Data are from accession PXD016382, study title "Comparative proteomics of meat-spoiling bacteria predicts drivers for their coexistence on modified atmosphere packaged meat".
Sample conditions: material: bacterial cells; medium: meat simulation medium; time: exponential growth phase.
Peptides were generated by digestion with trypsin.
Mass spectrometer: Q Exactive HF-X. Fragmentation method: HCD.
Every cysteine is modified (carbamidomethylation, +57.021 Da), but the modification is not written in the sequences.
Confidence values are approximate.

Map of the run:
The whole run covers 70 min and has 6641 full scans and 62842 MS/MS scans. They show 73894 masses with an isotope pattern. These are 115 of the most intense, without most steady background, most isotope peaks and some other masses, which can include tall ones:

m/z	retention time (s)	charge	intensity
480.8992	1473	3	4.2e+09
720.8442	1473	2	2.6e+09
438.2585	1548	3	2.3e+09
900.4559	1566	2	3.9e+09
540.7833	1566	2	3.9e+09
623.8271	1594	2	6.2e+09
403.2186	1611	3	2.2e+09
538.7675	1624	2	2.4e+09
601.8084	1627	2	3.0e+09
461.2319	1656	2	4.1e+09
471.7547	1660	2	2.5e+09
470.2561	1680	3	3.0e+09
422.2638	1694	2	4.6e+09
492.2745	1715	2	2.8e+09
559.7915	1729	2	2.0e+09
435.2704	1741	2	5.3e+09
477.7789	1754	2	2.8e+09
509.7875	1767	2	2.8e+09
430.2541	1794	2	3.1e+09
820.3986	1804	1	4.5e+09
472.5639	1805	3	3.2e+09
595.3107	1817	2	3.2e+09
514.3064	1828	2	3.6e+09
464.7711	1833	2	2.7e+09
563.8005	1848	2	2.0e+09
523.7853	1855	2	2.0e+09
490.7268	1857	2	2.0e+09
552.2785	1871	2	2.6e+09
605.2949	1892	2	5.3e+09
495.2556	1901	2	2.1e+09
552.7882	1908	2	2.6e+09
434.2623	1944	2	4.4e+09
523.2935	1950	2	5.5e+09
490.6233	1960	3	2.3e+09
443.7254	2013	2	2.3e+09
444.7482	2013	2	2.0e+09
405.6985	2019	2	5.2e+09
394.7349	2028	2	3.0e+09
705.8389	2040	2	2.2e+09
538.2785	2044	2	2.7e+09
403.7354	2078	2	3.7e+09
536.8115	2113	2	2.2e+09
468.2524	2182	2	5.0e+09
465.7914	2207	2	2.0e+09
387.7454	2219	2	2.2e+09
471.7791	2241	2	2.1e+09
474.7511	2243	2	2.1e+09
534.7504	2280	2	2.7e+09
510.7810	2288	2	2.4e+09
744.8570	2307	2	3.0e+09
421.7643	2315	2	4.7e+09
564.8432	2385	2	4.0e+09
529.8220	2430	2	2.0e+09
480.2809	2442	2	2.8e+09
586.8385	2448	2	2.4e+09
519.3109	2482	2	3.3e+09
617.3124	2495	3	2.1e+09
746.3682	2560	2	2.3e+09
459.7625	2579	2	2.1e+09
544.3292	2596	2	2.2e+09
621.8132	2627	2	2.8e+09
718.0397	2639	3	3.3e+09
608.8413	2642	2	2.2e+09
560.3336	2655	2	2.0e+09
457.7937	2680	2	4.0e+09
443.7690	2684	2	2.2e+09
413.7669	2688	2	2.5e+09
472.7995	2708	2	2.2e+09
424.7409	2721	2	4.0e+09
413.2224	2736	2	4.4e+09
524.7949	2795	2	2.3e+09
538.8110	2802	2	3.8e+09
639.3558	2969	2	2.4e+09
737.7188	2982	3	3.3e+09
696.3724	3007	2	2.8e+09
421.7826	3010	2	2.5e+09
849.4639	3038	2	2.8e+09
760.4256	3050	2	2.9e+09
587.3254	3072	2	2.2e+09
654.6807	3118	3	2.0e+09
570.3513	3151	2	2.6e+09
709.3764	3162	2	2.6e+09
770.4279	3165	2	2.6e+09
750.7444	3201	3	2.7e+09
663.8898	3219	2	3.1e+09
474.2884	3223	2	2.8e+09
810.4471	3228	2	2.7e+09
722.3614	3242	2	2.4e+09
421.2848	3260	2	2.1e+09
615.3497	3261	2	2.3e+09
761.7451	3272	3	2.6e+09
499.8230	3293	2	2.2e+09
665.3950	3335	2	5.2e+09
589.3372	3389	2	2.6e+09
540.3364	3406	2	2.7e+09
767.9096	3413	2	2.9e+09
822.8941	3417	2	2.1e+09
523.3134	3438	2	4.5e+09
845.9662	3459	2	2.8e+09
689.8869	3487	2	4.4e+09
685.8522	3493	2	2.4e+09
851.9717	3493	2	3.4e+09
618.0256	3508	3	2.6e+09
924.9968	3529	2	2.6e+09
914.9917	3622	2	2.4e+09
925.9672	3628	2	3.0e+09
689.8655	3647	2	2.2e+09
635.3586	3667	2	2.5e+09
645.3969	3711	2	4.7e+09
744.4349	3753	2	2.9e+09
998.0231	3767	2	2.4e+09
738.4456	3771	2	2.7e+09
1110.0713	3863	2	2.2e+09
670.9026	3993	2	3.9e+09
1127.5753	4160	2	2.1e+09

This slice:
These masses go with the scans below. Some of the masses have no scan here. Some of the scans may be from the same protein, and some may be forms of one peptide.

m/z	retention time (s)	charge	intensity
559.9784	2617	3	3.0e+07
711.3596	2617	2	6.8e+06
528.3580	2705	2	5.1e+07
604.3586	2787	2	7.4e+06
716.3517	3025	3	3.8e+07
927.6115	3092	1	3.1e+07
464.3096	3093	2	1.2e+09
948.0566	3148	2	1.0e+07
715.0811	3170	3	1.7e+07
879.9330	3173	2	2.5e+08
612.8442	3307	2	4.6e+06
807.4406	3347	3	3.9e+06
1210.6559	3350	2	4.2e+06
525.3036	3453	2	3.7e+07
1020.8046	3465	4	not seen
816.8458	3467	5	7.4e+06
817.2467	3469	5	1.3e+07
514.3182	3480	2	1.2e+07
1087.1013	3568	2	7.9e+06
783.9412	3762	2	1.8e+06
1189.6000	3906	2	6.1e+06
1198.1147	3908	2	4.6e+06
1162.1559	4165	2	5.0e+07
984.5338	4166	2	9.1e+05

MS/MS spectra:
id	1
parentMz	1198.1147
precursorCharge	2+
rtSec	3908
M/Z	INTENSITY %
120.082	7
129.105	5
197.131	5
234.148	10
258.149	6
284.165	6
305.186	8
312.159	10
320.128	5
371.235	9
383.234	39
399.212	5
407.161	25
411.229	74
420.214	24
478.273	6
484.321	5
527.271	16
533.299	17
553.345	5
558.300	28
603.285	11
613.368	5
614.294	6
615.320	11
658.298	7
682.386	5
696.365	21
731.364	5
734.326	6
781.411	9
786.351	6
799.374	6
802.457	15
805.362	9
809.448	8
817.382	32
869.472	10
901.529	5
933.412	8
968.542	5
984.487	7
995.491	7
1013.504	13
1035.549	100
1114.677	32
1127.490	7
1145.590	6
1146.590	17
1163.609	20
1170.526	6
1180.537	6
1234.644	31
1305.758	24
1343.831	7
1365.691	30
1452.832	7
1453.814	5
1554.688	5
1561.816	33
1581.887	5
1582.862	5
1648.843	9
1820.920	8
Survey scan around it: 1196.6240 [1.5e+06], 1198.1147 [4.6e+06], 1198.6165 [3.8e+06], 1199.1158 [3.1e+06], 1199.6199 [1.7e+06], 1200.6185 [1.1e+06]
Peak labels: y2 at 234.148, y3 at 305.186, y4 at 420.214, y5 at 533.299, y6 at 696.365, y7 at 809.448, y9 at 1035.549, y10 at 1163.609, y11 at 1234.644, y12 at 1365.691, y14 at 1561.816, y14^2 at 781.411, y15 at 1648.843, y18^2 at 984.487, y1-H2O at 129.105, y10-H2O at 1145.590, y10-NH3 at 1146.590, b3-NH3 at 312.159, b4-NH3 at 411.229, b5-NH3 at 558.300, b6-NH3 at 615.320, b8-NH3 at 817.382, b10-NH3 at 1013.504, int PV at 197.131, int SPV at 284.165, int FGD at 320.128, int PVMA at 399.212, int FGDS at 407.161, int PVMAQ at 527.271, F immonium at 120.082
Likeliest peptide: QSLVFGDSPVMAQPELYIDASK
How sure: secure
Alternative assignments: none found
Source protein: NAD(P)H-dependent oxidoreductase (RAK27_02740, A0AAW9JMD9)

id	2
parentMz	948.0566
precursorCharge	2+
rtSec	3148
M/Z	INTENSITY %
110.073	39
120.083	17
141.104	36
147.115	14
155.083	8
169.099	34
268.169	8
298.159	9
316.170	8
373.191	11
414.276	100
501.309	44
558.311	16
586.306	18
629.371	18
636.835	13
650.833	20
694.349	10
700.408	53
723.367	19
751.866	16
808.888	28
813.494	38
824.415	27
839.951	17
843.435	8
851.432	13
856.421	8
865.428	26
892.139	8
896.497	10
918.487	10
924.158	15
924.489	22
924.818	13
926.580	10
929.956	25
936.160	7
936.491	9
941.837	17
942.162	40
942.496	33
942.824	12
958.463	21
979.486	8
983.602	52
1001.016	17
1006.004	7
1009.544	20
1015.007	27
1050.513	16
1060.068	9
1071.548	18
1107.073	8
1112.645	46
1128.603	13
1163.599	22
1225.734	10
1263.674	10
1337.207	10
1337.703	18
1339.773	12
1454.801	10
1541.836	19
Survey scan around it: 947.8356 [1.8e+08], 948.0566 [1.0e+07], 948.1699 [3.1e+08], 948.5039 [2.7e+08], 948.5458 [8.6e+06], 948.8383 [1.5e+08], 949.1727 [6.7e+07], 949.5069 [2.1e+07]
Peak labels: nothing assigned
Likeliest peptide: not identified

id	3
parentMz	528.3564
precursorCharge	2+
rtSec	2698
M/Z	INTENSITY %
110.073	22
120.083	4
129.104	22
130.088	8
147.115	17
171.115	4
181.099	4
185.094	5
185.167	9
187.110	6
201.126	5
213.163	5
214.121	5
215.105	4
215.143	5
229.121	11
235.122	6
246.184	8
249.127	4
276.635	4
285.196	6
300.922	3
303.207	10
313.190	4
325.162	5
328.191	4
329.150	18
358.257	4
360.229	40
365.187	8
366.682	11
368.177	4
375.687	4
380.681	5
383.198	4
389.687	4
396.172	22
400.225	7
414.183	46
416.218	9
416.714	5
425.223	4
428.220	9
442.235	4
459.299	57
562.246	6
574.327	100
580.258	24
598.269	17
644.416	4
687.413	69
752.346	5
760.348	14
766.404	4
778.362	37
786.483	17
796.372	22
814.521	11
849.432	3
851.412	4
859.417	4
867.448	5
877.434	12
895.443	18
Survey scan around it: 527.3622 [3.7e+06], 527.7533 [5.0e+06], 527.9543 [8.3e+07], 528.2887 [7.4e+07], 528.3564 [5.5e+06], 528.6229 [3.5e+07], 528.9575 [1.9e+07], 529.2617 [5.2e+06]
Peak labels: nothing assigned
Likeliest peptide: no peptide assigned

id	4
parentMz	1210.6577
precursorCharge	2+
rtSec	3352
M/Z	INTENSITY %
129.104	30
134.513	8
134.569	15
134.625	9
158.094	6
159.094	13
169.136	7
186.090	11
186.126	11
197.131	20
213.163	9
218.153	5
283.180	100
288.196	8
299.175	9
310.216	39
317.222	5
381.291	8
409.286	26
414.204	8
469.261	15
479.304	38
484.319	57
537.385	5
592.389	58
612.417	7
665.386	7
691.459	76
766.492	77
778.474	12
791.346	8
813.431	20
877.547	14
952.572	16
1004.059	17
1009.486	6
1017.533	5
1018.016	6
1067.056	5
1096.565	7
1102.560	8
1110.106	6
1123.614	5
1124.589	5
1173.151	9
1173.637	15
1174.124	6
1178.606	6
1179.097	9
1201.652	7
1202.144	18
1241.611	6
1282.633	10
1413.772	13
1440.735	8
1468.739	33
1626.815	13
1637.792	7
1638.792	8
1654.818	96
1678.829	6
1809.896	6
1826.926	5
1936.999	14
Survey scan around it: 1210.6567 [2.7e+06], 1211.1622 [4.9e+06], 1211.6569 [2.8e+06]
Peak labels: y3 at 288.196, y5 at 484.319, y6 at 612.417, y8 at 766.492, y9 at 952.572, y19^2 at 1004.059, b2 at 186.090, b3 at 299.175, b4 at 414.204, b8 at 813.431, b10 at 1096.565, b12 at 1282.633, b14 at 1468.739, b15 at 1654.818, b18 at 1936.999, b19^2 at 1017.533, b20^2 at 1067.056, b21^2 at 1123.614, b22^2 at 1173.151, b15-NH3 at 1637.792, a2 at 158.094, a14 at 1440.735, a15 at 1626.815, precursor-H2O^2 at 1201.652, precursor-NH3^2 at 1202.144, int PV-CO at 169.136, int GK at 186.126, int PV at 197.131, int VL at 213.163, int PGK at 283.180, int PVL at 310.216, int PVLV at 409.286, int WPGK at 469.261, int PGKPV at 479.304, int PGKPVL at 592.389, W immonium at 159.094, b15-NH3 M+1 at 1638.792
Likeliest peptide: NAIDVGSRPWGESVWPGKPVLVG
How sure: secure
Alternative assignments: none found
Source protein: NAD(P)H-dependent oxidoreductase (RAK27_02740, A0AAW9JMD9)

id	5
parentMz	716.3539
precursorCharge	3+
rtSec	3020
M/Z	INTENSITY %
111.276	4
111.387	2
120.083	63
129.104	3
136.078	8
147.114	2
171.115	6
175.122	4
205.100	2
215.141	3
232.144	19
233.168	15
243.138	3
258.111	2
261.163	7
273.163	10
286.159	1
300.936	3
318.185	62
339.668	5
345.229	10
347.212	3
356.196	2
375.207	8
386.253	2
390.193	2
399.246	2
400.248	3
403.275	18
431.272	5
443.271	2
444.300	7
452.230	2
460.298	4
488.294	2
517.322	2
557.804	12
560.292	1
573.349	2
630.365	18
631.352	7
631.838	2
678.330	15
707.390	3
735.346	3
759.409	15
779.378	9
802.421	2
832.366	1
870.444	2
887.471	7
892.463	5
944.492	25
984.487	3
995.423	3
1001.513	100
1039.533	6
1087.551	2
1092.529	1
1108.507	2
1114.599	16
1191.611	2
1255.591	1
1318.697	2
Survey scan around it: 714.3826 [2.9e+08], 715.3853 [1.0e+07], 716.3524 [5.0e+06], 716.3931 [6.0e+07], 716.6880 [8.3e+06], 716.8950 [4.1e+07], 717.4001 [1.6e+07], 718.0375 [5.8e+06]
Peak labels: y1 at 175.122, y3 at 452.230, y5 at 678.330, y5^2 at 339.668, y6 at 779.378, y6^2 at 390.193, y7 at 892.463, y8 at 1039.533, b7 at 832.366, b8 at 995.423, b9 at 1108.507, b10 at 1255.591, F immonium at 120.083, Y immonium at 136.078
Likeliest peptide: EMKEQDAYIFITPEYNR
How sure: secure
Alternative assignments: none found
Source protein: NAD(P)H-dependent oxidoreductase (RAK27_02740, A0AAW9JMD9)
Probably mixed in: LGFIGGQEGEVIGR, 2+, precursor 716.39. Ions: b2 at 171.115, y2 at 232.144, b3 at 318.185, y3 at 345.229, b4 at 431.272, y4 at 444.300, b5 at 488.294, y6 at 630.365, y7 at 759.409, b8 at 802.421, y8 at 887.471, y9 at 944.492, y10 at 1001.513, b11 at 1087.551, y11 at 1114.599, y13 at 1318.697

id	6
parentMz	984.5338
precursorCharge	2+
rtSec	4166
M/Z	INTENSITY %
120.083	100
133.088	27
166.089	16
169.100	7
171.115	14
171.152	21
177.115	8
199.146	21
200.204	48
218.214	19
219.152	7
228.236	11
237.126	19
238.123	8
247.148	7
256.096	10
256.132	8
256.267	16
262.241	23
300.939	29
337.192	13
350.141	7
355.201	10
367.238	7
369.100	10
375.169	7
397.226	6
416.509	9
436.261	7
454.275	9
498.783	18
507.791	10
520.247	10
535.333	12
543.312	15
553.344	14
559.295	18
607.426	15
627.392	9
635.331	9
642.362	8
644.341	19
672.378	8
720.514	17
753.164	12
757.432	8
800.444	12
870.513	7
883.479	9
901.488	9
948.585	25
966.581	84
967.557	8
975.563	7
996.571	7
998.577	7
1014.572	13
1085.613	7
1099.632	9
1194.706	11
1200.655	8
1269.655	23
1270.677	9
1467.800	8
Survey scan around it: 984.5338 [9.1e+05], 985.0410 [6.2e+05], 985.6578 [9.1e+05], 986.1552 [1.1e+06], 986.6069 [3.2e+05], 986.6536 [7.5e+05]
Peak labels: y1 at 166.089, y2 at 237.126, b2 at 199.146, b4 at 367.238, b5 at 454.275, b6 at 553.344, b8 at 757.432, b9 at 870.513, b10 at 998.577, b11 at 1099.632, b5-H2O at 436.261, b6-H2O at 535.333, b12-H2O at 1194.706, b15-H2O at 1467.800, a2 at 171.152, int PAS-H2O at 238.123, int PAS at 256.132, int DSF at 350.141, int VPAS at 355.201, int PASVGF at 559.295, F immonium at 120.083
Likeliest peptide: VVPASVGFLQTIADSFVAF
How sure: probable
Alternative assignments: none found
Source protein: NAD(P)H-dependent oxidoreductase (RAK27_02740, A0AAW9JMD9)

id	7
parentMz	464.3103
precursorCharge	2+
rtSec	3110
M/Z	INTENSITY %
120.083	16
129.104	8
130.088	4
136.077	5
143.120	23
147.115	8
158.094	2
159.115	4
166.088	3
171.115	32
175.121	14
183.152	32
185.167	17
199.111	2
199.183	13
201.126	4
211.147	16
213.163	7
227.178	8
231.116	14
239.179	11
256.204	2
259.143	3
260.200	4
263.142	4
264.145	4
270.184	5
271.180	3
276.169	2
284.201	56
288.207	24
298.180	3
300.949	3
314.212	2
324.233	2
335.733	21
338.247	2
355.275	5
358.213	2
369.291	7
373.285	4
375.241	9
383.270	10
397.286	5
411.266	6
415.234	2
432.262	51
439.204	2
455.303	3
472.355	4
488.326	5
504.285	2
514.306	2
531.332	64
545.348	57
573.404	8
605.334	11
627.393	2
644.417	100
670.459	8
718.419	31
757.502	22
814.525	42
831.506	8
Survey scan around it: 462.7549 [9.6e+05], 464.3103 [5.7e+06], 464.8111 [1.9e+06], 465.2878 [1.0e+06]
Peak labels: y1 at 175.121, y2 at 288.207, y3 at 375.241, y4 at 432.262, y5 at 531.332, y6 at 644.417, y7 at 757.502, y8 at 814.525, b2 at 171.115, b3 at 284.201, b4 at 397.286, y1-NH3 at 158.094, y2-NH3 at 271.180, y3-NH3 at 358.213, y4-NH3 at 415.234, y5-NH3 at 514.306, y6-NH3 at 627.393, a2 at 143.120, a3 at 256.204, a4 at 369.291, precursor-H2O^2 at 455.303, int LV-CO at 185.167, int IL-CO at 199.183, int SL at 201.126, int LV at 213.163, int IL at 227.178, int LVG at 270.184, int GILV at 383.270
Likeliest peptide: IGILVGSLR
How sure: secure
Alternative assignments: none found
Source protein: NAD(P)H-dependent oxidoreductase (RAK27_02740, A0AAW9JMD9)

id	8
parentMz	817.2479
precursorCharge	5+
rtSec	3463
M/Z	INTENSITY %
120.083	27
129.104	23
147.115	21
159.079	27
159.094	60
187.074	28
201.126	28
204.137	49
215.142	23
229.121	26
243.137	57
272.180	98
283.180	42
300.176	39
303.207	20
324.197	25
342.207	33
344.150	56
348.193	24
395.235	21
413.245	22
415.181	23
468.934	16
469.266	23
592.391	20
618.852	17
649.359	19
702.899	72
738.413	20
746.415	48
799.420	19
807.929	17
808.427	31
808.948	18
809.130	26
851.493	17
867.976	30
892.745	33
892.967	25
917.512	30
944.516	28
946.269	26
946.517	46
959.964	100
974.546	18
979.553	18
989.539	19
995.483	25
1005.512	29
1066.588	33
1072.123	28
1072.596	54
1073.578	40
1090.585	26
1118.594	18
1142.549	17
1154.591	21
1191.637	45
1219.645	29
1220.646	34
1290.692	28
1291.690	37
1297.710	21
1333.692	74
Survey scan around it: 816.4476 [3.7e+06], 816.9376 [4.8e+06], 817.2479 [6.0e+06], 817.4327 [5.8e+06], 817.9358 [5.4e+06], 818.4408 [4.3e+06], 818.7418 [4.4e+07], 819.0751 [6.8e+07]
Peak labels: y6 at 738.413, y7 at 851.493, y9 at 979.553, y10 at 1066.588, y12^2 at 618.852, y14^2 at 702.899, y14^3 at 468.934, y15^2 at 746.415, y18^2 at 867.976, y19^2 at 917.512, y22^2 at 1072.123, y25^3 at 809.130, b2 at 187.074, y13-NH3 at 1290.692, a2 at 159.079, int PGK at 283.180, int PGKPVL at 592.391, W immonium at 159.094, y14^3 M+1 at 469.266, y13-NH3 M+1 at 1291.690
Likeliest peptide: N(deam)AIDVGSRPWGESVWPGKPVLVGSVSPAGISGALANHQIR selected as M+2
How sure: probable
Alternative assignments: none found
Source protein: NAD(P)H-dependent oxidoreductase (RAK27_02740, A0AAW9JMD9)

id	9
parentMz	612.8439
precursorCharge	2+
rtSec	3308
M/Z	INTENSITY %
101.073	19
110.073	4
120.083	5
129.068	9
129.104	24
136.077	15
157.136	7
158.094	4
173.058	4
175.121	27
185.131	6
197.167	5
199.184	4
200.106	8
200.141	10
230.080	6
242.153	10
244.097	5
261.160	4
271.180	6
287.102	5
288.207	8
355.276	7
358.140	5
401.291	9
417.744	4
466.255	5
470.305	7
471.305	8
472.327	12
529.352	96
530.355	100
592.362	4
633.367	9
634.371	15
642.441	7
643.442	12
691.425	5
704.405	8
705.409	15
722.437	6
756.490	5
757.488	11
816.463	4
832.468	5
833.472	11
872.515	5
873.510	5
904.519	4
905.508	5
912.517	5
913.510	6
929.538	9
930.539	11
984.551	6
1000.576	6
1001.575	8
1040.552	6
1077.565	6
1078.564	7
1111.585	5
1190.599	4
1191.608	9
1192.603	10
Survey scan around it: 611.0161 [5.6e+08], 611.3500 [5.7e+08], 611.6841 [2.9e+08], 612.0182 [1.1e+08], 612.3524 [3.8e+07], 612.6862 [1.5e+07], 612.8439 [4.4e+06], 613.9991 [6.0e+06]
Peak labels: y2 at 261.160, y5 at 592.362, y6 at 691.425, y9 at 1040.552, y10 at 1111.585, b2 at 185.131, b10 at 1078.564, y1-H2O at 129.104, a2 at 157.136, F immonium at 120.083
Likeliest peptide: IADSFVAFINK
How sure: favoured
Alternative assignments: none found
Source protein: NAD(P)H-dependent oxidoreductase (RAK27_02740, A0AAW9JMD9), if the peptide is right

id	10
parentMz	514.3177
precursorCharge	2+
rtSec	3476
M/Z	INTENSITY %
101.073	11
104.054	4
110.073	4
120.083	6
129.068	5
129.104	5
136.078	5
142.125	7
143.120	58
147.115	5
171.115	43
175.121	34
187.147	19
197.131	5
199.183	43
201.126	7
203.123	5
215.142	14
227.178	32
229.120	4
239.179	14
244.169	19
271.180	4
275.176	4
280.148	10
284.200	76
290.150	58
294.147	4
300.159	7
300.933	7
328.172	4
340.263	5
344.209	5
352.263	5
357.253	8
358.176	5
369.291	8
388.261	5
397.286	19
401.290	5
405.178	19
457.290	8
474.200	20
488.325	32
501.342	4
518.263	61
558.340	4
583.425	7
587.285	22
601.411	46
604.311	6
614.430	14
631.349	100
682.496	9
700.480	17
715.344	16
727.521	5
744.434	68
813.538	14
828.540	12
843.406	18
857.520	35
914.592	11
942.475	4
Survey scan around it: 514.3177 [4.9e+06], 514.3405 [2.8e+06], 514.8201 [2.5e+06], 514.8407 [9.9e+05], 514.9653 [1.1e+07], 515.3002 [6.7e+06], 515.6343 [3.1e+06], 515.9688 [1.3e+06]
Peak labels: y1 at 175.121, y2 at 290.150, y3 at 405.178, y4 at 518.263, y5 at 631.349, y6 at 744.434, y7 at 857.520, b2 at 171.115, b3 at 284.200, b4 at 397.286, a2 at 143.120, a4 at 369.291, int IL-CO at 199.183, int LD-CO at 201.126, int IL at 227.178, int LD at 229.120, int ILL at 340.263
Likeliest peptide: GILLILDDR
How sure: secure
Alternative assignments: none found
Source protein: 3'-5' exonuclease DinG (dinG, A0AAW9K8G3)
Probably mixed in: SRDDLQQVISLLR, 3+, precursor 514.97. Ions: y3 at 401.290, b4 at 474.200, y4 at 488.325, b5 at 587.285, y5 at 601.411, y6 at 700.480, b6 at 715.344, y7 at 828.540, b7 at 843.406, b8 at 942.475

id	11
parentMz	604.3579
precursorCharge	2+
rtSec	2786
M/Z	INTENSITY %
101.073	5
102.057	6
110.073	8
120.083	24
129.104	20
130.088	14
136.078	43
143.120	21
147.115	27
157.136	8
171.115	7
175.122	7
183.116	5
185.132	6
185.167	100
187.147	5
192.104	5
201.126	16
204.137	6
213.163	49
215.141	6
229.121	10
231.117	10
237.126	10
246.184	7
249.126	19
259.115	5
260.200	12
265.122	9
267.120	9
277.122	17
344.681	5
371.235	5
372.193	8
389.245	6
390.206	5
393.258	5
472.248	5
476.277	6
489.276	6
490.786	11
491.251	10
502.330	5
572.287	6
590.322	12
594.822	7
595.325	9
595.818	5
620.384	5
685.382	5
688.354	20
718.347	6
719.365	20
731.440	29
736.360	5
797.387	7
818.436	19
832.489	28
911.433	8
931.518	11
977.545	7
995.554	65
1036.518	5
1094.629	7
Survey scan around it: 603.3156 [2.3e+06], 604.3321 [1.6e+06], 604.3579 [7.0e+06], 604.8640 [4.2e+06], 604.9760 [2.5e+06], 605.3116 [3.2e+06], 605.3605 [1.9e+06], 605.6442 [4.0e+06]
Peak labels: y1 at 147.115, y2 at 260.200, y3 at 389.245, y4 at 502.330, y7 at 731.440, y8 at 832.489, y9 at 995.554, y10 at 1094.629, b2 at 213.163, y1-H2O at 129.104, y1-NH3 at 130.088, y3-H2O at 371.235, y9-H2O at 977.545, y9-H2O^2 at 489.276, a2 at 185.167, int TL-CO at 187.147, int TL at 215.141, int YT-CO at 237.126, int YT at 265.122, E immonium at 102.057, Y immonium at 136.078
Likeliest peptide: IVYTGATLEIK
How sure: secure
Alternative assignments: none found
Source protein: 3'-5' exonuclease DinG (dinG, A0AAW9K8G3)
Probably mixed in: EFIVEVSAEGK, 2+, precursor 604.32. Ions: y2 at 204.137, b2 at 277.122, b3 at 390.206, y5 at 491.251, y6 at 590.322, y7 at 719.365, y8 at 818.436, y9 at 931.518

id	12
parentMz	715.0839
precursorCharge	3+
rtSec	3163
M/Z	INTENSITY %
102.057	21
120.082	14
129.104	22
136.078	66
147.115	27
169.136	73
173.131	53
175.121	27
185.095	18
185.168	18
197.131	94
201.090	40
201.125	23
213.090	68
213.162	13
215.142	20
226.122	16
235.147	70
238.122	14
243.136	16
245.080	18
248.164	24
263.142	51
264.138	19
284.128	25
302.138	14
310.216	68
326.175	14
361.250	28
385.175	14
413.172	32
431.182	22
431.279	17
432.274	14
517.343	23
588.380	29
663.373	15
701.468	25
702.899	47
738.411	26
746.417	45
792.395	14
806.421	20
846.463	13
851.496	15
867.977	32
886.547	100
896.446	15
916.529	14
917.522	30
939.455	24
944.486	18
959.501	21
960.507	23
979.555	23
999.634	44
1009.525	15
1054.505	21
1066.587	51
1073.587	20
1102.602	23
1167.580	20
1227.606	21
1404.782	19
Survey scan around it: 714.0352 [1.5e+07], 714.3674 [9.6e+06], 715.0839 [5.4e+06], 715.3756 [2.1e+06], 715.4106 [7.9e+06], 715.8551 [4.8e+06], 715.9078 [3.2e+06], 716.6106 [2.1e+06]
Peak labels: y1 at 175.121, y6 at 738.411, y7 at 851.496, y9 at 979.555, y10 at 1066.587, y14 at 1404.782, y14^2 at 702.899, y15^2 at 746.417, y18^2 at 867.977, b2 at 197.131, b3 at 310.216, a2 at 169.136, int PAG at 226.122
Likeliest peptide: PVLVGSVSPAGISGALANHQIR
How sure: probable
Alternative assignments: none found
Source protein: NAD(P)H-dependent oxidoreductase (RAK27_02740, A0AAW9JMD9)

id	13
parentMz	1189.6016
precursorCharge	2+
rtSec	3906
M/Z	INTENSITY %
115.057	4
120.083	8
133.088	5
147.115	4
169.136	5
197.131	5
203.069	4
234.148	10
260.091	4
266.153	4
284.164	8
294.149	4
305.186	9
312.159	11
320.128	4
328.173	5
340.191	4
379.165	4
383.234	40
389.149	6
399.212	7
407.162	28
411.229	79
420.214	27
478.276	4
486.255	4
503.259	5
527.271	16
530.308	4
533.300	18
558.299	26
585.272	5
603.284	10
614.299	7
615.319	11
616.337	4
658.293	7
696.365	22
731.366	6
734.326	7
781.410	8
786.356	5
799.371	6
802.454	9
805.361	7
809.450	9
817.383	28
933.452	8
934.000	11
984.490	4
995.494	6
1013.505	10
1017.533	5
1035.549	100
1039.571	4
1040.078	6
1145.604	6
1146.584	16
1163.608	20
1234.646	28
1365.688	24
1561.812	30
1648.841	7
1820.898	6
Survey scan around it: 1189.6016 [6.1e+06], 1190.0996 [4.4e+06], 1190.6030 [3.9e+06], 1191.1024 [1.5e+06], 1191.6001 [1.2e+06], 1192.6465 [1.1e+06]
Compared with scan 1, the neutral mass is about 17.03 Da lighter. Recurring here: that scan's y9, y10, y11, y12, y14, y14^2, y15 and y18^2.
Peak labels: y1 at 147.115, y2 at 234.148, y3 at 305.186, y4 at 420.214, y5 at 533.300, y6 at 696.365, y7 at 809.450, y9 at 1035.549, y10 at 1163.608, y11 at 1234.646, y12 at 1365.688, y14 at 1561.812, y14^2 at 781.410, y15 at 1648.841, y17 at 1820.898, y18^2 at 984.490, b3 at 312.159, b4 at 411.229, b5 at 558.299, b6 at 615.319, b8 at 817.383, b10 at 1013.505, y9-H2O at 1017.533, y10-H2O at 1145.604, y10-NH3 at 1146.584, b3-H2O at 294.149, b8-H2O at 799.371, b10-H2O at 995.494, a3 at 284.164, a4 at 383.234, a5 at 530.308, int PV-CO at 169.136, int PV at 197.131, int DS at 203.069, int GDS at 260.091, int FGD at 320.128, int PVM at 328.173, int PEL at 340.191, int PVMA at 399.212, int FGDS at 407.162, int PELY at 503.259, int PVMAQ at 527.271, int PELYI at 616.337, int PELYID at 731.366, F immonium at 120.083
Likeliest peptide: (pyro)-QSLVFGDSPVMAQPELYIDASK
How sure: secure
Alternative assignments: none found
Source protein: NAD(P)H-dependent oxidoreductase (RAK27_02740, A0AAW9JMD9)

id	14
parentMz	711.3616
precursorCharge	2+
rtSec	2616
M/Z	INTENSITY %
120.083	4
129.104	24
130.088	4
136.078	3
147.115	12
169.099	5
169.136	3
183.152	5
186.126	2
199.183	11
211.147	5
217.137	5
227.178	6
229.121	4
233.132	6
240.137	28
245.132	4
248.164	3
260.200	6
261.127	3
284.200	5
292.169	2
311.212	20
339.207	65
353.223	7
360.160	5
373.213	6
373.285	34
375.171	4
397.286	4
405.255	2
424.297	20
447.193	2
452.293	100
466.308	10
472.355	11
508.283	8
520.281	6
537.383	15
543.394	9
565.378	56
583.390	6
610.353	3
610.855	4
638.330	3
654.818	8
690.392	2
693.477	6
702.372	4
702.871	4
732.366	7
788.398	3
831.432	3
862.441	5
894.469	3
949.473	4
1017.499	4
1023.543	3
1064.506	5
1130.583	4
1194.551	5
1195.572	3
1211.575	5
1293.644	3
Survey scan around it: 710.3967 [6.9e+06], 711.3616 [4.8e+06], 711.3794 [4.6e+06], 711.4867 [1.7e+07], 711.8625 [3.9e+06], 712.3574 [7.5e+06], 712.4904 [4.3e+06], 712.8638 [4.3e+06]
Peak labels: y1 at 147.115, y2 at 248.164, y4 at 508.283, y7 at 862.441, y8 at 949.473, y9 at 1064.506, y10 at 1211.575, y11^2 at 654.818, b2 at 211.147, y1-H2O at 129.104, y1-NH3 at 130.088, y10-NH3 at 1194.551, a2 at 183.152, F immonium at 120.083, Y immonium at 136.078
Likeliest peptide: LPFDSPEQPYTK
How sure: probable
Alternative assignments: none found
Source protein: 3'-5' exonuclease DinG (dinG, A0AAW9K8G3)
Probably mixed in: KYIADVPDFPEK, 2+, precursor 711.38. Ions: b2 at 292.169, y3 at 373.213, b3 at 405.255, y4 at 520.281, b6 at 690.392, y6 at 732.366, y7 at 831.432, y9 at 1017.499, y10 at 1130.583

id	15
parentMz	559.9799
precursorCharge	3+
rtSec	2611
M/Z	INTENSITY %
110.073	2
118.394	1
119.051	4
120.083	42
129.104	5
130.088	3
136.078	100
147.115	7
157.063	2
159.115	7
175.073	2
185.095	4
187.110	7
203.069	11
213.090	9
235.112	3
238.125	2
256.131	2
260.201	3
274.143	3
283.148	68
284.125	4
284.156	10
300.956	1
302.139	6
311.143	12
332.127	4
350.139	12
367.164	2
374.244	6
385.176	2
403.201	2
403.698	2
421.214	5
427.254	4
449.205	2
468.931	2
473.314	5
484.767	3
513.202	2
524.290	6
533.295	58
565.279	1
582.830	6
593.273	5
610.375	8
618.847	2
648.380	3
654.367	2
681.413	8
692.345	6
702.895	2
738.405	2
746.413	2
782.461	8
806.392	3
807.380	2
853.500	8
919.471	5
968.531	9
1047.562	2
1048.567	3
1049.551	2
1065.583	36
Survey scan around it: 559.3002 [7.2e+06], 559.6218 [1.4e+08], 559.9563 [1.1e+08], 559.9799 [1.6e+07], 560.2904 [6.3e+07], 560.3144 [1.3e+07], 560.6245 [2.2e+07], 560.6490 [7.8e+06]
Compared with scan 12, this peptide measures about 465.31 Da lighter. Recurring here: that scan's y6, y14^2 and y15^2.
Peak labels: y6 at 738.405, y12^2 at 618.847, y13^2 at 654.367, y14^2 at 702.895, y14^3 at 468.931, y15^2 at 746.413, b2 at 187.110, b3 at 274.143, y10-H2O at 1048.567, y10-NH3 at 1049.551, b3-H2O at 256.131, a2 at 159.115, H immonium at 110.073
Likeliest peptide: SVSPAGISGALANHQIR
How sure: favoured
Alternative assignments: none found
Source protein: NAD(P)H-dependent oxidoreductase (RAK27_02740, A0AAW9JMD9), if the peptide is right

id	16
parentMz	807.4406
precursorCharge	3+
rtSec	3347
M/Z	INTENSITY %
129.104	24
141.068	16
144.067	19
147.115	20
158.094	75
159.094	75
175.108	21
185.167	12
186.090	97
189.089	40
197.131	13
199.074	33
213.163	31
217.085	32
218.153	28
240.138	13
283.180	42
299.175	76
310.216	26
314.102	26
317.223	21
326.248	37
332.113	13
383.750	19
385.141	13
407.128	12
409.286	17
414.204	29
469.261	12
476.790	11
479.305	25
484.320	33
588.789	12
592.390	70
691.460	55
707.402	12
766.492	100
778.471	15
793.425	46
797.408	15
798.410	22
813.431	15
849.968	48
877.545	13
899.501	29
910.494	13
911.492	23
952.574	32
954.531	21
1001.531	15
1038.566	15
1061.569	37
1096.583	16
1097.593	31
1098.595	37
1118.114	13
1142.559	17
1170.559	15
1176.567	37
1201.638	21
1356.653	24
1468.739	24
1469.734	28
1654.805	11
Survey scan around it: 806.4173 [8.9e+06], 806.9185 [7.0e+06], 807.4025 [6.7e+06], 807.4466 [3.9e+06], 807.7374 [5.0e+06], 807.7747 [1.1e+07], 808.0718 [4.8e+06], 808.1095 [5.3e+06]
Same neutral mass as scan 4, at another charge and at about the same time. Shared peaks include that scan's b3, b4, b8, b14, b15, y5, y8 and y9.
Peak labels: y2 at 175.108, y5 at 484.320, y8 at 766.492, y8^2 at 383.750, y9 at 952.574, y9^2 at 476.790, y18^2 at 954.531, y20^2 at 1061.569, y21^2 at 1118.114, b2 at 186.090, b3 at 299.175, b4 at 414.204, b8 at 813.431, b9 at 910.494, b14 at 1468.739, b15 at 1654.805, a2 at 158.094, int PGK at 283.180, int PVL at 310.216, int PVLV at 409.286, int WPGK at 469.261, int PGKPV at 479.305, int PGKPVL at 592.390, W immonium at 159.094, b14 M+1 at 1469.734
Likeliest peptide: NAIDVGSRPWGESVWPGKPVLVG
How sure: probable
Alternative assignments: none found
Source protein: NAD(P)H-dependent oxidoreductase (RAK27_02740, A0AAW9JMD9)

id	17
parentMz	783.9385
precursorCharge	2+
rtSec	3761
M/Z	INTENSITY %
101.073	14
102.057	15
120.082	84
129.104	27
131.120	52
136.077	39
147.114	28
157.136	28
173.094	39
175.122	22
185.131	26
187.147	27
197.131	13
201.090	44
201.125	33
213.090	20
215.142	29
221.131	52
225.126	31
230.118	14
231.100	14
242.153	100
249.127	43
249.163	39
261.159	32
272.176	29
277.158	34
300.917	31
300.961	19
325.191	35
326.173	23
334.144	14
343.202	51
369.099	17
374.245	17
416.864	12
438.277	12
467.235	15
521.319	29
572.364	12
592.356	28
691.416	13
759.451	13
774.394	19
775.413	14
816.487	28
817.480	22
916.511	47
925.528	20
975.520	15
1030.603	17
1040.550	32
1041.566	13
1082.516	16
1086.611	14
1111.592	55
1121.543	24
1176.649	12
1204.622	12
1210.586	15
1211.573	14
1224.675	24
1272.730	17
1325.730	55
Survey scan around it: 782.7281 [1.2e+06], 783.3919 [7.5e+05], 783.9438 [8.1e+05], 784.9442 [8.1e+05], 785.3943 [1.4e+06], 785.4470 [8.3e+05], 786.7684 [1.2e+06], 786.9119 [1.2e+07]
Peak labels: y1 at 147.114, y2 at 261.159, y3 at 374.245, y4 at 521.319, y5 at 592.356, y6 at 691.416, y8 at 925.528, y9 at 1040.550, y10 at 1111.592, y11 at 1224.675, y12 at 1325.730, b2 at 242.153, b3 at 343.202, b9 at 975.520, y1-H2O at 129.104, b2-NH3 at 225.126, b3-H2O at 325.191, b3-NH3 at 326.173, b4-H2O at 438.277, Q immonium at 101.073, F immonium at 120.082
Likeliest peptide: LQTIADSFVAFINK
How sure: secure
Alternative assignments: none found
Source protein: NAD(P)H-dependent oxidoreductase (RAK27_02740, A0AAW9JMD9)

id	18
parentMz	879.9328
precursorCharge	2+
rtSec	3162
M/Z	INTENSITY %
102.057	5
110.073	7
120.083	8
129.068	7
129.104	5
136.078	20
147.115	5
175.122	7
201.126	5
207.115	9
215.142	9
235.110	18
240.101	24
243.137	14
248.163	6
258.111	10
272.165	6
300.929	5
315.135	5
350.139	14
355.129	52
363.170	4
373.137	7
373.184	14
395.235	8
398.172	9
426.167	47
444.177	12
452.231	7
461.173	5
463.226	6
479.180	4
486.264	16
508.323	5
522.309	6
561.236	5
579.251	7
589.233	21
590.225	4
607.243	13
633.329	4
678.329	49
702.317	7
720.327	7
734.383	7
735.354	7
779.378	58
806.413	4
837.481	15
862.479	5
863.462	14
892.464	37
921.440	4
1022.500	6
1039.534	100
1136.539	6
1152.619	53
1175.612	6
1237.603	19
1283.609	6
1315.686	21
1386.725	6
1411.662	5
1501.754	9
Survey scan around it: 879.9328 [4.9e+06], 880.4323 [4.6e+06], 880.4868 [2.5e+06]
Compared with scan 5, this peptide measures about 388.19 Da lighter. The peaks in common include scan 5's y1, y3, y5, y6, y7 and y8. Shifted by that mass: that scan's b7 to 444.177 (b4 here), b8 to 607.243 (b5 here), b9 to 720.327 (b6 here).
Peak labels: y1 at 175.122, y3 at 452.231, y5 at 678.329, y6 at 779.378, y7 at 892.464, y8 at 1039.534, y9 at 1152.619, y10 at 1315.686, y11 at 1386.725, y12 at 1501.754, b2 at 258.111, b3 at 373.137, b4 at 444.177, b5 at 607.243, b6 at 720.327, y8-NH3 at 1022.500, b2-H2O at 240.101, b3-H2O at 355.129, b4-H2O at 426.167, b5-H2O at 589.233, b6-H2O at 702.317, a1 at 102.057, a5 at 579.251, int AY-CO at 207.115, int IT at 215.142, int AY at 235.110, int QDA at 315.135, int DAY at 350.139, int DAYI at 463.226, F immonium at 120.083, Y immonium at 136.078
Likeliest peptide: EQDAYIFITPEYNR
How sure: secure
Alternative assignments: none found
Source protein: NAD(P)H-dependent oxidoreductase (RAK27_02740, A0AAW9JMD9)

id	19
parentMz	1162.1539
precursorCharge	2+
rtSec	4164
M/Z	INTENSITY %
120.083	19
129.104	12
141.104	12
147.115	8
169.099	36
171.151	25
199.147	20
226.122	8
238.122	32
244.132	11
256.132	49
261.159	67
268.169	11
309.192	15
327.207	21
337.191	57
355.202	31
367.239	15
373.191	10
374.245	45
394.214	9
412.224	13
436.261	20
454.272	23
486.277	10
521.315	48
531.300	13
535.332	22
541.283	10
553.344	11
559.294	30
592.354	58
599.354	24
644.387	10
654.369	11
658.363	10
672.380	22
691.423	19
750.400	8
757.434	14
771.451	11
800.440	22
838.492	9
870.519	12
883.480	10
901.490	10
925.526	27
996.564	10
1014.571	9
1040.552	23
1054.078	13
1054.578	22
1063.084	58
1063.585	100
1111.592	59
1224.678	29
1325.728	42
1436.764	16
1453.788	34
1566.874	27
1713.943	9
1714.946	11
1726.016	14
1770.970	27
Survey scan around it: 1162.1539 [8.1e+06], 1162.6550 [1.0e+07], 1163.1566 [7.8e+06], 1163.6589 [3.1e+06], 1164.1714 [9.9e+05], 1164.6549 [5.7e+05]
Relative to scan 6, this peptide measures about 355.24 Da heavier. Shared peaks include scan 6's b2, b4, b5, b6, b8 and b9. Moved by the same mass: that scan's y1 to 521.315 (y4 here), y2 to 592.354 (y5 here).
Peak labels: y1 at 147.115, y2 at 261.159, y3 at 374.245, y4 at 521.315, y5 at 592.354, y6 at 691.423, y7 at 838.492, y8 at 925.526, y9 at 1040.552, y10 at 1111.592, y11 at 1224.678, y12 at 1325.728, y13 at 1453.788, y14 at 1566.874, y15 at 1713.943, y16 at 1770.970, y20^2 at 1063.084, b2 at 199.147, b4 at 367.239, b5 at 454.272, b6 at 553.344, b8 at 757.434, b9 at 870.519, y1-H2O at 129.104, y2-NH3 at 244.132, y13-NH3 at 1436.764, y20-H2O^2 at 1054.078, y20-NH3^2 at 1054.578, b5-H2O at 436.261, b6-H2O at 535.332, a2 at 171.151, int PA-CO at 141.104, int PA at 169.099, int PAS-H2O at 238.122, int PAS at 256.132, int VPA at 268.169, int VPAS at 355.202, int PASVG at 412.224, int PASVGF at 559.294, F immonium at 120.083, y20^2 M+1 at 1063.585, y15 M+1 at 1714.946
Likeliest peptide: VVPASVGFLQTIADSFVAFINK
How sure: secure
Alternative assignments: none found
Source protein: NAD(P)H-dependent oxidoreductase (RAK27_02740, A0AAW9JMD9)

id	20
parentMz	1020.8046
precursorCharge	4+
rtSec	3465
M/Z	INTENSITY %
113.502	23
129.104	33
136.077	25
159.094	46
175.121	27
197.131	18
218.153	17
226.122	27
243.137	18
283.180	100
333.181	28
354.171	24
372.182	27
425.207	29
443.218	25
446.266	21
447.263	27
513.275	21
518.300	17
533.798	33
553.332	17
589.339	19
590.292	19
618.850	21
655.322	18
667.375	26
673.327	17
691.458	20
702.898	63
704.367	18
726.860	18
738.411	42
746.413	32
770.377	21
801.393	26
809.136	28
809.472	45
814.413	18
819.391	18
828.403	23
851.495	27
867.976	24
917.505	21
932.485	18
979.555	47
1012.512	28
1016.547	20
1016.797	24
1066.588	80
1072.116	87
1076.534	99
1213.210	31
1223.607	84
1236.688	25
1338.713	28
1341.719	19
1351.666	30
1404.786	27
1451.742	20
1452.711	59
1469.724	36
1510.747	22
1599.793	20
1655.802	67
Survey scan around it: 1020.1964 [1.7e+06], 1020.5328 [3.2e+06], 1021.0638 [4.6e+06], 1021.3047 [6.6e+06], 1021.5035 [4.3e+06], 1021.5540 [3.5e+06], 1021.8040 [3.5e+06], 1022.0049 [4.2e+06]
Against scan 12, this peptide measures about 1936.96 Da heavier. Shared peaks include scan 12's y6, y7, y9, y10, y14, y14^2, y15^2 and y18^2.
Peak labels: y1 at 175.121, y4 at 553.332, y5 at 667.375, y6 at 738.411, y7 at 851.495, y9 at 979.555, y10 at 1066.588, y10^2 at 533.798, y12 at 1236.688, y12^2 at 618.850, y14 at 1404.786, y14^2 at 702.898, y15^2 at 746.413, y18^2 at 867.976, y19^2 at 917.505, y22^2 at 1072.116, y25^2 at 1213.210, y25^3 at 809.136, b8 at 814.413, b14 at 1469.724, b15 at 1655.802, b15^2 at 828.403, b26^2 at 1338.713, b15-H2O^2 at 819.391, precursor-NH3^4 at 1016.547, int PV at 197.131, int PAG at 226.122, int PGK at 283.180, W immonium at 159.094, y25^3 M+1 at 809.472, precursor-NH3^4 M+1 at 1016.797
Likeliest peptide: N(deam)AIDVGSRPWGESVWPGKPVLVGSVSPAGISGALANHQIR
How sure: favoured
Alternative assignments: none found
Source protein: NAD(P)H-dependent oxidoreductase (RAK27_02740, A0AAW9JMD9), if the peptide is right

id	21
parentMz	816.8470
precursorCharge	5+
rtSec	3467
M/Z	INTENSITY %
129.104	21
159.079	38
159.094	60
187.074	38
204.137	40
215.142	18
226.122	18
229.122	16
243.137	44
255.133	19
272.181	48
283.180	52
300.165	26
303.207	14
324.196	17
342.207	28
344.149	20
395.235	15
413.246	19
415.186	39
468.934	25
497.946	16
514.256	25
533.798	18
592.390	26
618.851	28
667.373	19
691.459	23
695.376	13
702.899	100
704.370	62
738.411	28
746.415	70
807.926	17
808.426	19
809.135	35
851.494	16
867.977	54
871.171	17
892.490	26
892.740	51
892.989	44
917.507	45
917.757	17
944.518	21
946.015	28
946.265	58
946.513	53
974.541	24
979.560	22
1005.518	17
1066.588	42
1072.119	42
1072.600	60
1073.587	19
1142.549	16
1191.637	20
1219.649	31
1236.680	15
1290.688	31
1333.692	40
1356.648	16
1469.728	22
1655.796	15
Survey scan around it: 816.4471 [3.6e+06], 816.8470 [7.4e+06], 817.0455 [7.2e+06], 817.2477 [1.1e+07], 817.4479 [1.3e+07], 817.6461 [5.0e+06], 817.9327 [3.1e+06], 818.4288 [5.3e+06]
Relative to scan 12, this peptide measures about 1936.97 Da heavier. The peaks in common include that scan's y6, y7, y9, y10, y14^2, y15^2 and y18^2.
Peak labels: y5 at 667.373, y6 at 738.411, y7 at 851.494, y9 at 979.560, y10 at 1066.588, y10^2 at 533.798, y12^2 at 618.851, y14^2 at 702.899, y14^3 at 468.934, y15^2 at 746.415, y15^3 at 497.946, y18^2 at 867.977, y19^2 at 917.507, y22^2 at 1072.119, y25^3 at 809.135, y26^3 at 871.171, b2 at 187.074, b4 at 415.186, b5 at 514.256, b14 at 1469.728, b15 at 1655.796, a2 at 159.079, int PAG at 226.122, int ID at 229.122, int PGK at 283.180, int PGKPVL at 592.390, W immonium at 159.094
Likeliest peptide: N(deam)AIDVGSRPWGESVWPGKPVLVGSVSPAGISGALANHQIR
How sure: probable
Alternative assignments: none found
Source protein: NAD(P)H-dependent oxidoreductase (RAK27_02740, A0AAW9JMD9)

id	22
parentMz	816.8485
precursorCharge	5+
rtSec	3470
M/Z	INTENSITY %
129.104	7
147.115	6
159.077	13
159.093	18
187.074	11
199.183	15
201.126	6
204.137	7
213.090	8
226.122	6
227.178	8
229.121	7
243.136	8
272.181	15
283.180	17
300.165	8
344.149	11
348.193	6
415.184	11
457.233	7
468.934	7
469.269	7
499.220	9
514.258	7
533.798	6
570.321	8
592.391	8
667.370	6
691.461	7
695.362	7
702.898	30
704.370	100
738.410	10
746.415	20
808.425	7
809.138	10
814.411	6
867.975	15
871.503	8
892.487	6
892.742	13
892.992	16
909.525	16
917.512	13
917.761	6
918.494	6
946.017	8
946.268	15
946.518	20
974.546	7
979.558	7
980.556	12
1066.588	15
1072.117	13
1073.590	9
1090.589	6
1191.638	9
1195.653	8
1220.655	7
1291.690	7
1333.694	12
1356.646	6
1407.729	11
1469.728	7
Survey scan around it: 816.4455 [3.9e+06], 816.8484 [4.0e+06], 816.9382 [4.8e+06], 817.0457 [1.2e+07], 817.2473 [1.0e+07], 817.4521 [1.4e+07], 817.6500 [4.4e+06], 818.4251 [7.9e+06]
The same precursor as scan 21 and at about the same time. The peaks in common include that scan's y10^2, y14^2, y14^3, y15^2, y18^2, y19^2, y22^2 and y25^3.
Peak labels: y5 at 667.370, y6 at 738.410, y9 at 979.558, y10 at 1066.588, y10^2 at 533.798, y14^2 at 702.898, y14^3 at 468.934, y15^2 at 746.415, y18^2 at 867.975, y19^2 at 917.512, y22^2 at 1072.117, y25^3 at 809.138, b2 at 187.074, b4 at 415.184, b5 at 514.258, b8 at 814.411, b14 at 1469.728, a2 at 159.077, int PAG at 226.122, int PGK at 283.180, int PGKPVL at 592.391, W immonium at 159.093, y14^3 M+1 at 469.269
Likeliest peptide: N(deam)AIDVGSRPWGESVWPGKPVLVGSVSPAGISGALANHQIR
How sure: probable
Alternative assignments: none found
Source protein: NAD(P)H-dependent oxidoreductase (RAK27_02740, A0AAW9JMD9)

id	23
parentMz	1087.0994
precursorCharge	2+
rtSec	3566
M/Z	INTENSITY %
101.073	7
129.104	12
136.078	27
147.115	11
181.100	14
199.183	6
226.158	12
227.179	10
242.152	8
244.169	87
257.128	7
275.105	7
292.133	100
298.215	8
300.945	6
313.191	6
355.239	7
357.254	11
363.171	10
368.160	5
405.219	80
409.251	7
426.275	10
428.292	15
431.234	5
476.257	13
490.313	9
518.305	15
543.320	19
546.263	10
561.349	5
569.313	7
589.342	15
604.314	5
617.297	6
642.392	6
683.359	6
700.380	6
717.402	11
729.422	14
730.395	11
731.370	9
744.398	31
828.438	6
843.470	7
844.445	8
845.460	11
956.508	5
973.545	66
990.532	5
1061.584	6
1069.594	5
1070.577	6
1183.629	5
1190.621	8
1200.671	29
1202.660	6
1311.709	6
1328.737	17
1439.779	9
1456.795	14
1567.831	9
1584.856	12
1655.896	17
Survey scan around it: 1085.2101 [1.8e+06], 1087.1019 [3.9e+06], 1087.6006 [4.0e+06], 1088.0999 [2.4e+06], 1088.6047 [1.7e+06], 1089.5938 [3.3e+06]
Peak labels: y1 at 147.115, y2 at 244.169, y3 at 357.254, y4 at 428.292, y5 at 543.320, y6 at 642.392, y7 at 729.422, y9 at 973.545, y11 at 1200.671, y12 at 1328.737, y13 at 1456.795, y14 at 1584.856, y15 at 1655.896, b2 at 292.133, b3 at 405.219, b4 at 518.305, b5 at 589.342, b6 at 717.402, b7 at 845.460, y1-H2O at 129.104, y2-H2O at 226.158, y12-NH3 at 1311.709, y13-NH3 at 1439.779, y14-NH3 at 1567.831, b2-NH3 at 275.105, b6-NH3 at 700.380, b10-NH3 at 1183.629, a5 at 561.349, int LL-CO at 199.183, int LL at 227.179, int QL at 242.152, int QQ at 257.128, int LLA at 298.215, int LAQ at 313.191, int QLL at 355.239, int QLLA at 426.275, int PFSV at 431.234, int PFSVD at 546.263, int PFSVDA at 617.297, Q immonium at 101.073, Y immonium at 136.078
Likeliest peptide: YQLLAQQQLNPFSVDALPK
How sure: secure
Alternative assignments: none found
Source protein: 3'-5' exonuclease DinG (dinG, A0AAW9K8G3)

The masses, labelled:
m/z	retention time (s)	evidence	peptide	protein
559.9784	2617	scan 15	SVSPAGISGALANHQIR (uncertain)	NAD(P)H-dependent oxidoreductase (A0AAW9JMD9), if the peptide is right
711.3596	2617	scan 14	LPFDSPEQPYTK	dinG
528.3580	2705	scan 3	unknown	-
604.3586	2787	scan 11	IVYTGATLEIK	dinG
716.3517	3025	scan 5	EMKEQDAYIFITPEYNR	NAD(P)H-dependent oxidoreductase (A0AAW9JMD9)
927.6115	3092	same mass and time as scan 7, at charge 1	IGILVGSLR	NAD(P)H-dependent oxidoreductase (A0AAW9JMD9)
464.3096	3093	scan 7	IGILVGSLR	NAD(P)H-dependent oxidoreductase (A0AAW9JMD9)
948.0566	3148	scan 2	unknown	-
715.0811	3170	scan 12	PVLVGSVSPAGISGALANHQIR	NAD(P)H-dependent oxidoreductase (A0AAW9JMD9)
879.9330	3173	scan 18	EQDAYIFITPEYNR	NAD(P)H-dependent oxidoreductase (A0AAW9JMD9)
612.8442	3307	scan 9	IADSFVAFINK (uncertain)	NAD(P)H-dependent oxidoreductase (A0AAW9JMD9), if the peptide is right
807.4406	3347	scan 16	NAIDVGSRPWGESVWPGKPVLVG	NAD(P)H-dependent oxidoreductase (A0AAW9JMD9)
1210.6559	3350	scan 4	NAIDVGSRPWGESVWPGKPVLVG	NAD(P)H-dependent oxidoreductase (A0AAW9JMD9)
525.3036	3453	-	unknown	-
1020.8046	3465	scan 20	N(deam)AIDVGSRPWGESVWPGKPVLVGSVSPAGISGALANHQIR (uncertain)	NAD(P)H-dependent oxidoreductase (A0AAW9JMD9), if the peptide is right
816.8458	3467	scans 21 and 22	N(deam)AIDVGSRPWGESVWPGKPVLVGSVSPAGISGALANHQIR	NAD(P)H-dependent oxidoreductase (A0AAW9JMD9)
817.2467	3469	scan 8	N(deam)AIDVGSRPWGESVWPGKPVLVGSVSPAGISGALANHQIR selected as M+2	NAD(P)H-dependent oxidoreductase (A0AAW9JMD9)
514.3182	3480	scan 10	GILLILDDR	dinG
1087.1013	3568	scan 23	YQLLAQQQLNPFSVDALPK	dinG
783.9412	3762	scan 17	LQTIADSFVAFINK	NAD(P)H-dependent oxidoreductase (A0AAW9JMD9)
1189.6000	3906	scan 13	(pyro)-QSLVFGDSPVMAQPELYIDASK	NAD(P)H-dependent oxidoreductase (A0AAW9JMD9)
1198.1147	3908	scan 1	QSLVFGDSPVMAQPELYIDASK	NAD(P)H-dependent oxidoreductase (A0AAW9JMD9)
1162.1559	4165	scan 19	VVPASVGFLQTIADSFVAFINK	NAD(P)H-dependent oxidoreductase (A0AAW9JMD9)
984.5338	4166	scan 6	VVPASVGFLQTIADSFVAF	NAD(P)H-dependent oxidoreductase (A0AAW9JMD9)

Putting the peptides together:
- Scans 1, 4, 5, 6, 7, 8, 12, 13, 16, 17, 18, 19, 21 and 22: 10 peptides of NAD(P)H-dependent oxidoreductase (RAK27_02740, A0AAW9JMD9). These scans cover residues 5-13, 64-80, 88-149 and 157-178 of its 181 residues. Scans 9, 15 and 20 may belong here too.
- Scans 10, 11, 14 and 23: 4 peptides of 3'-5' exonuclease DinG (dinG, A0AAW9K8G3). These scans cover residues 683-693, 838-849, 852-870 and 890-898 of its 935 residues.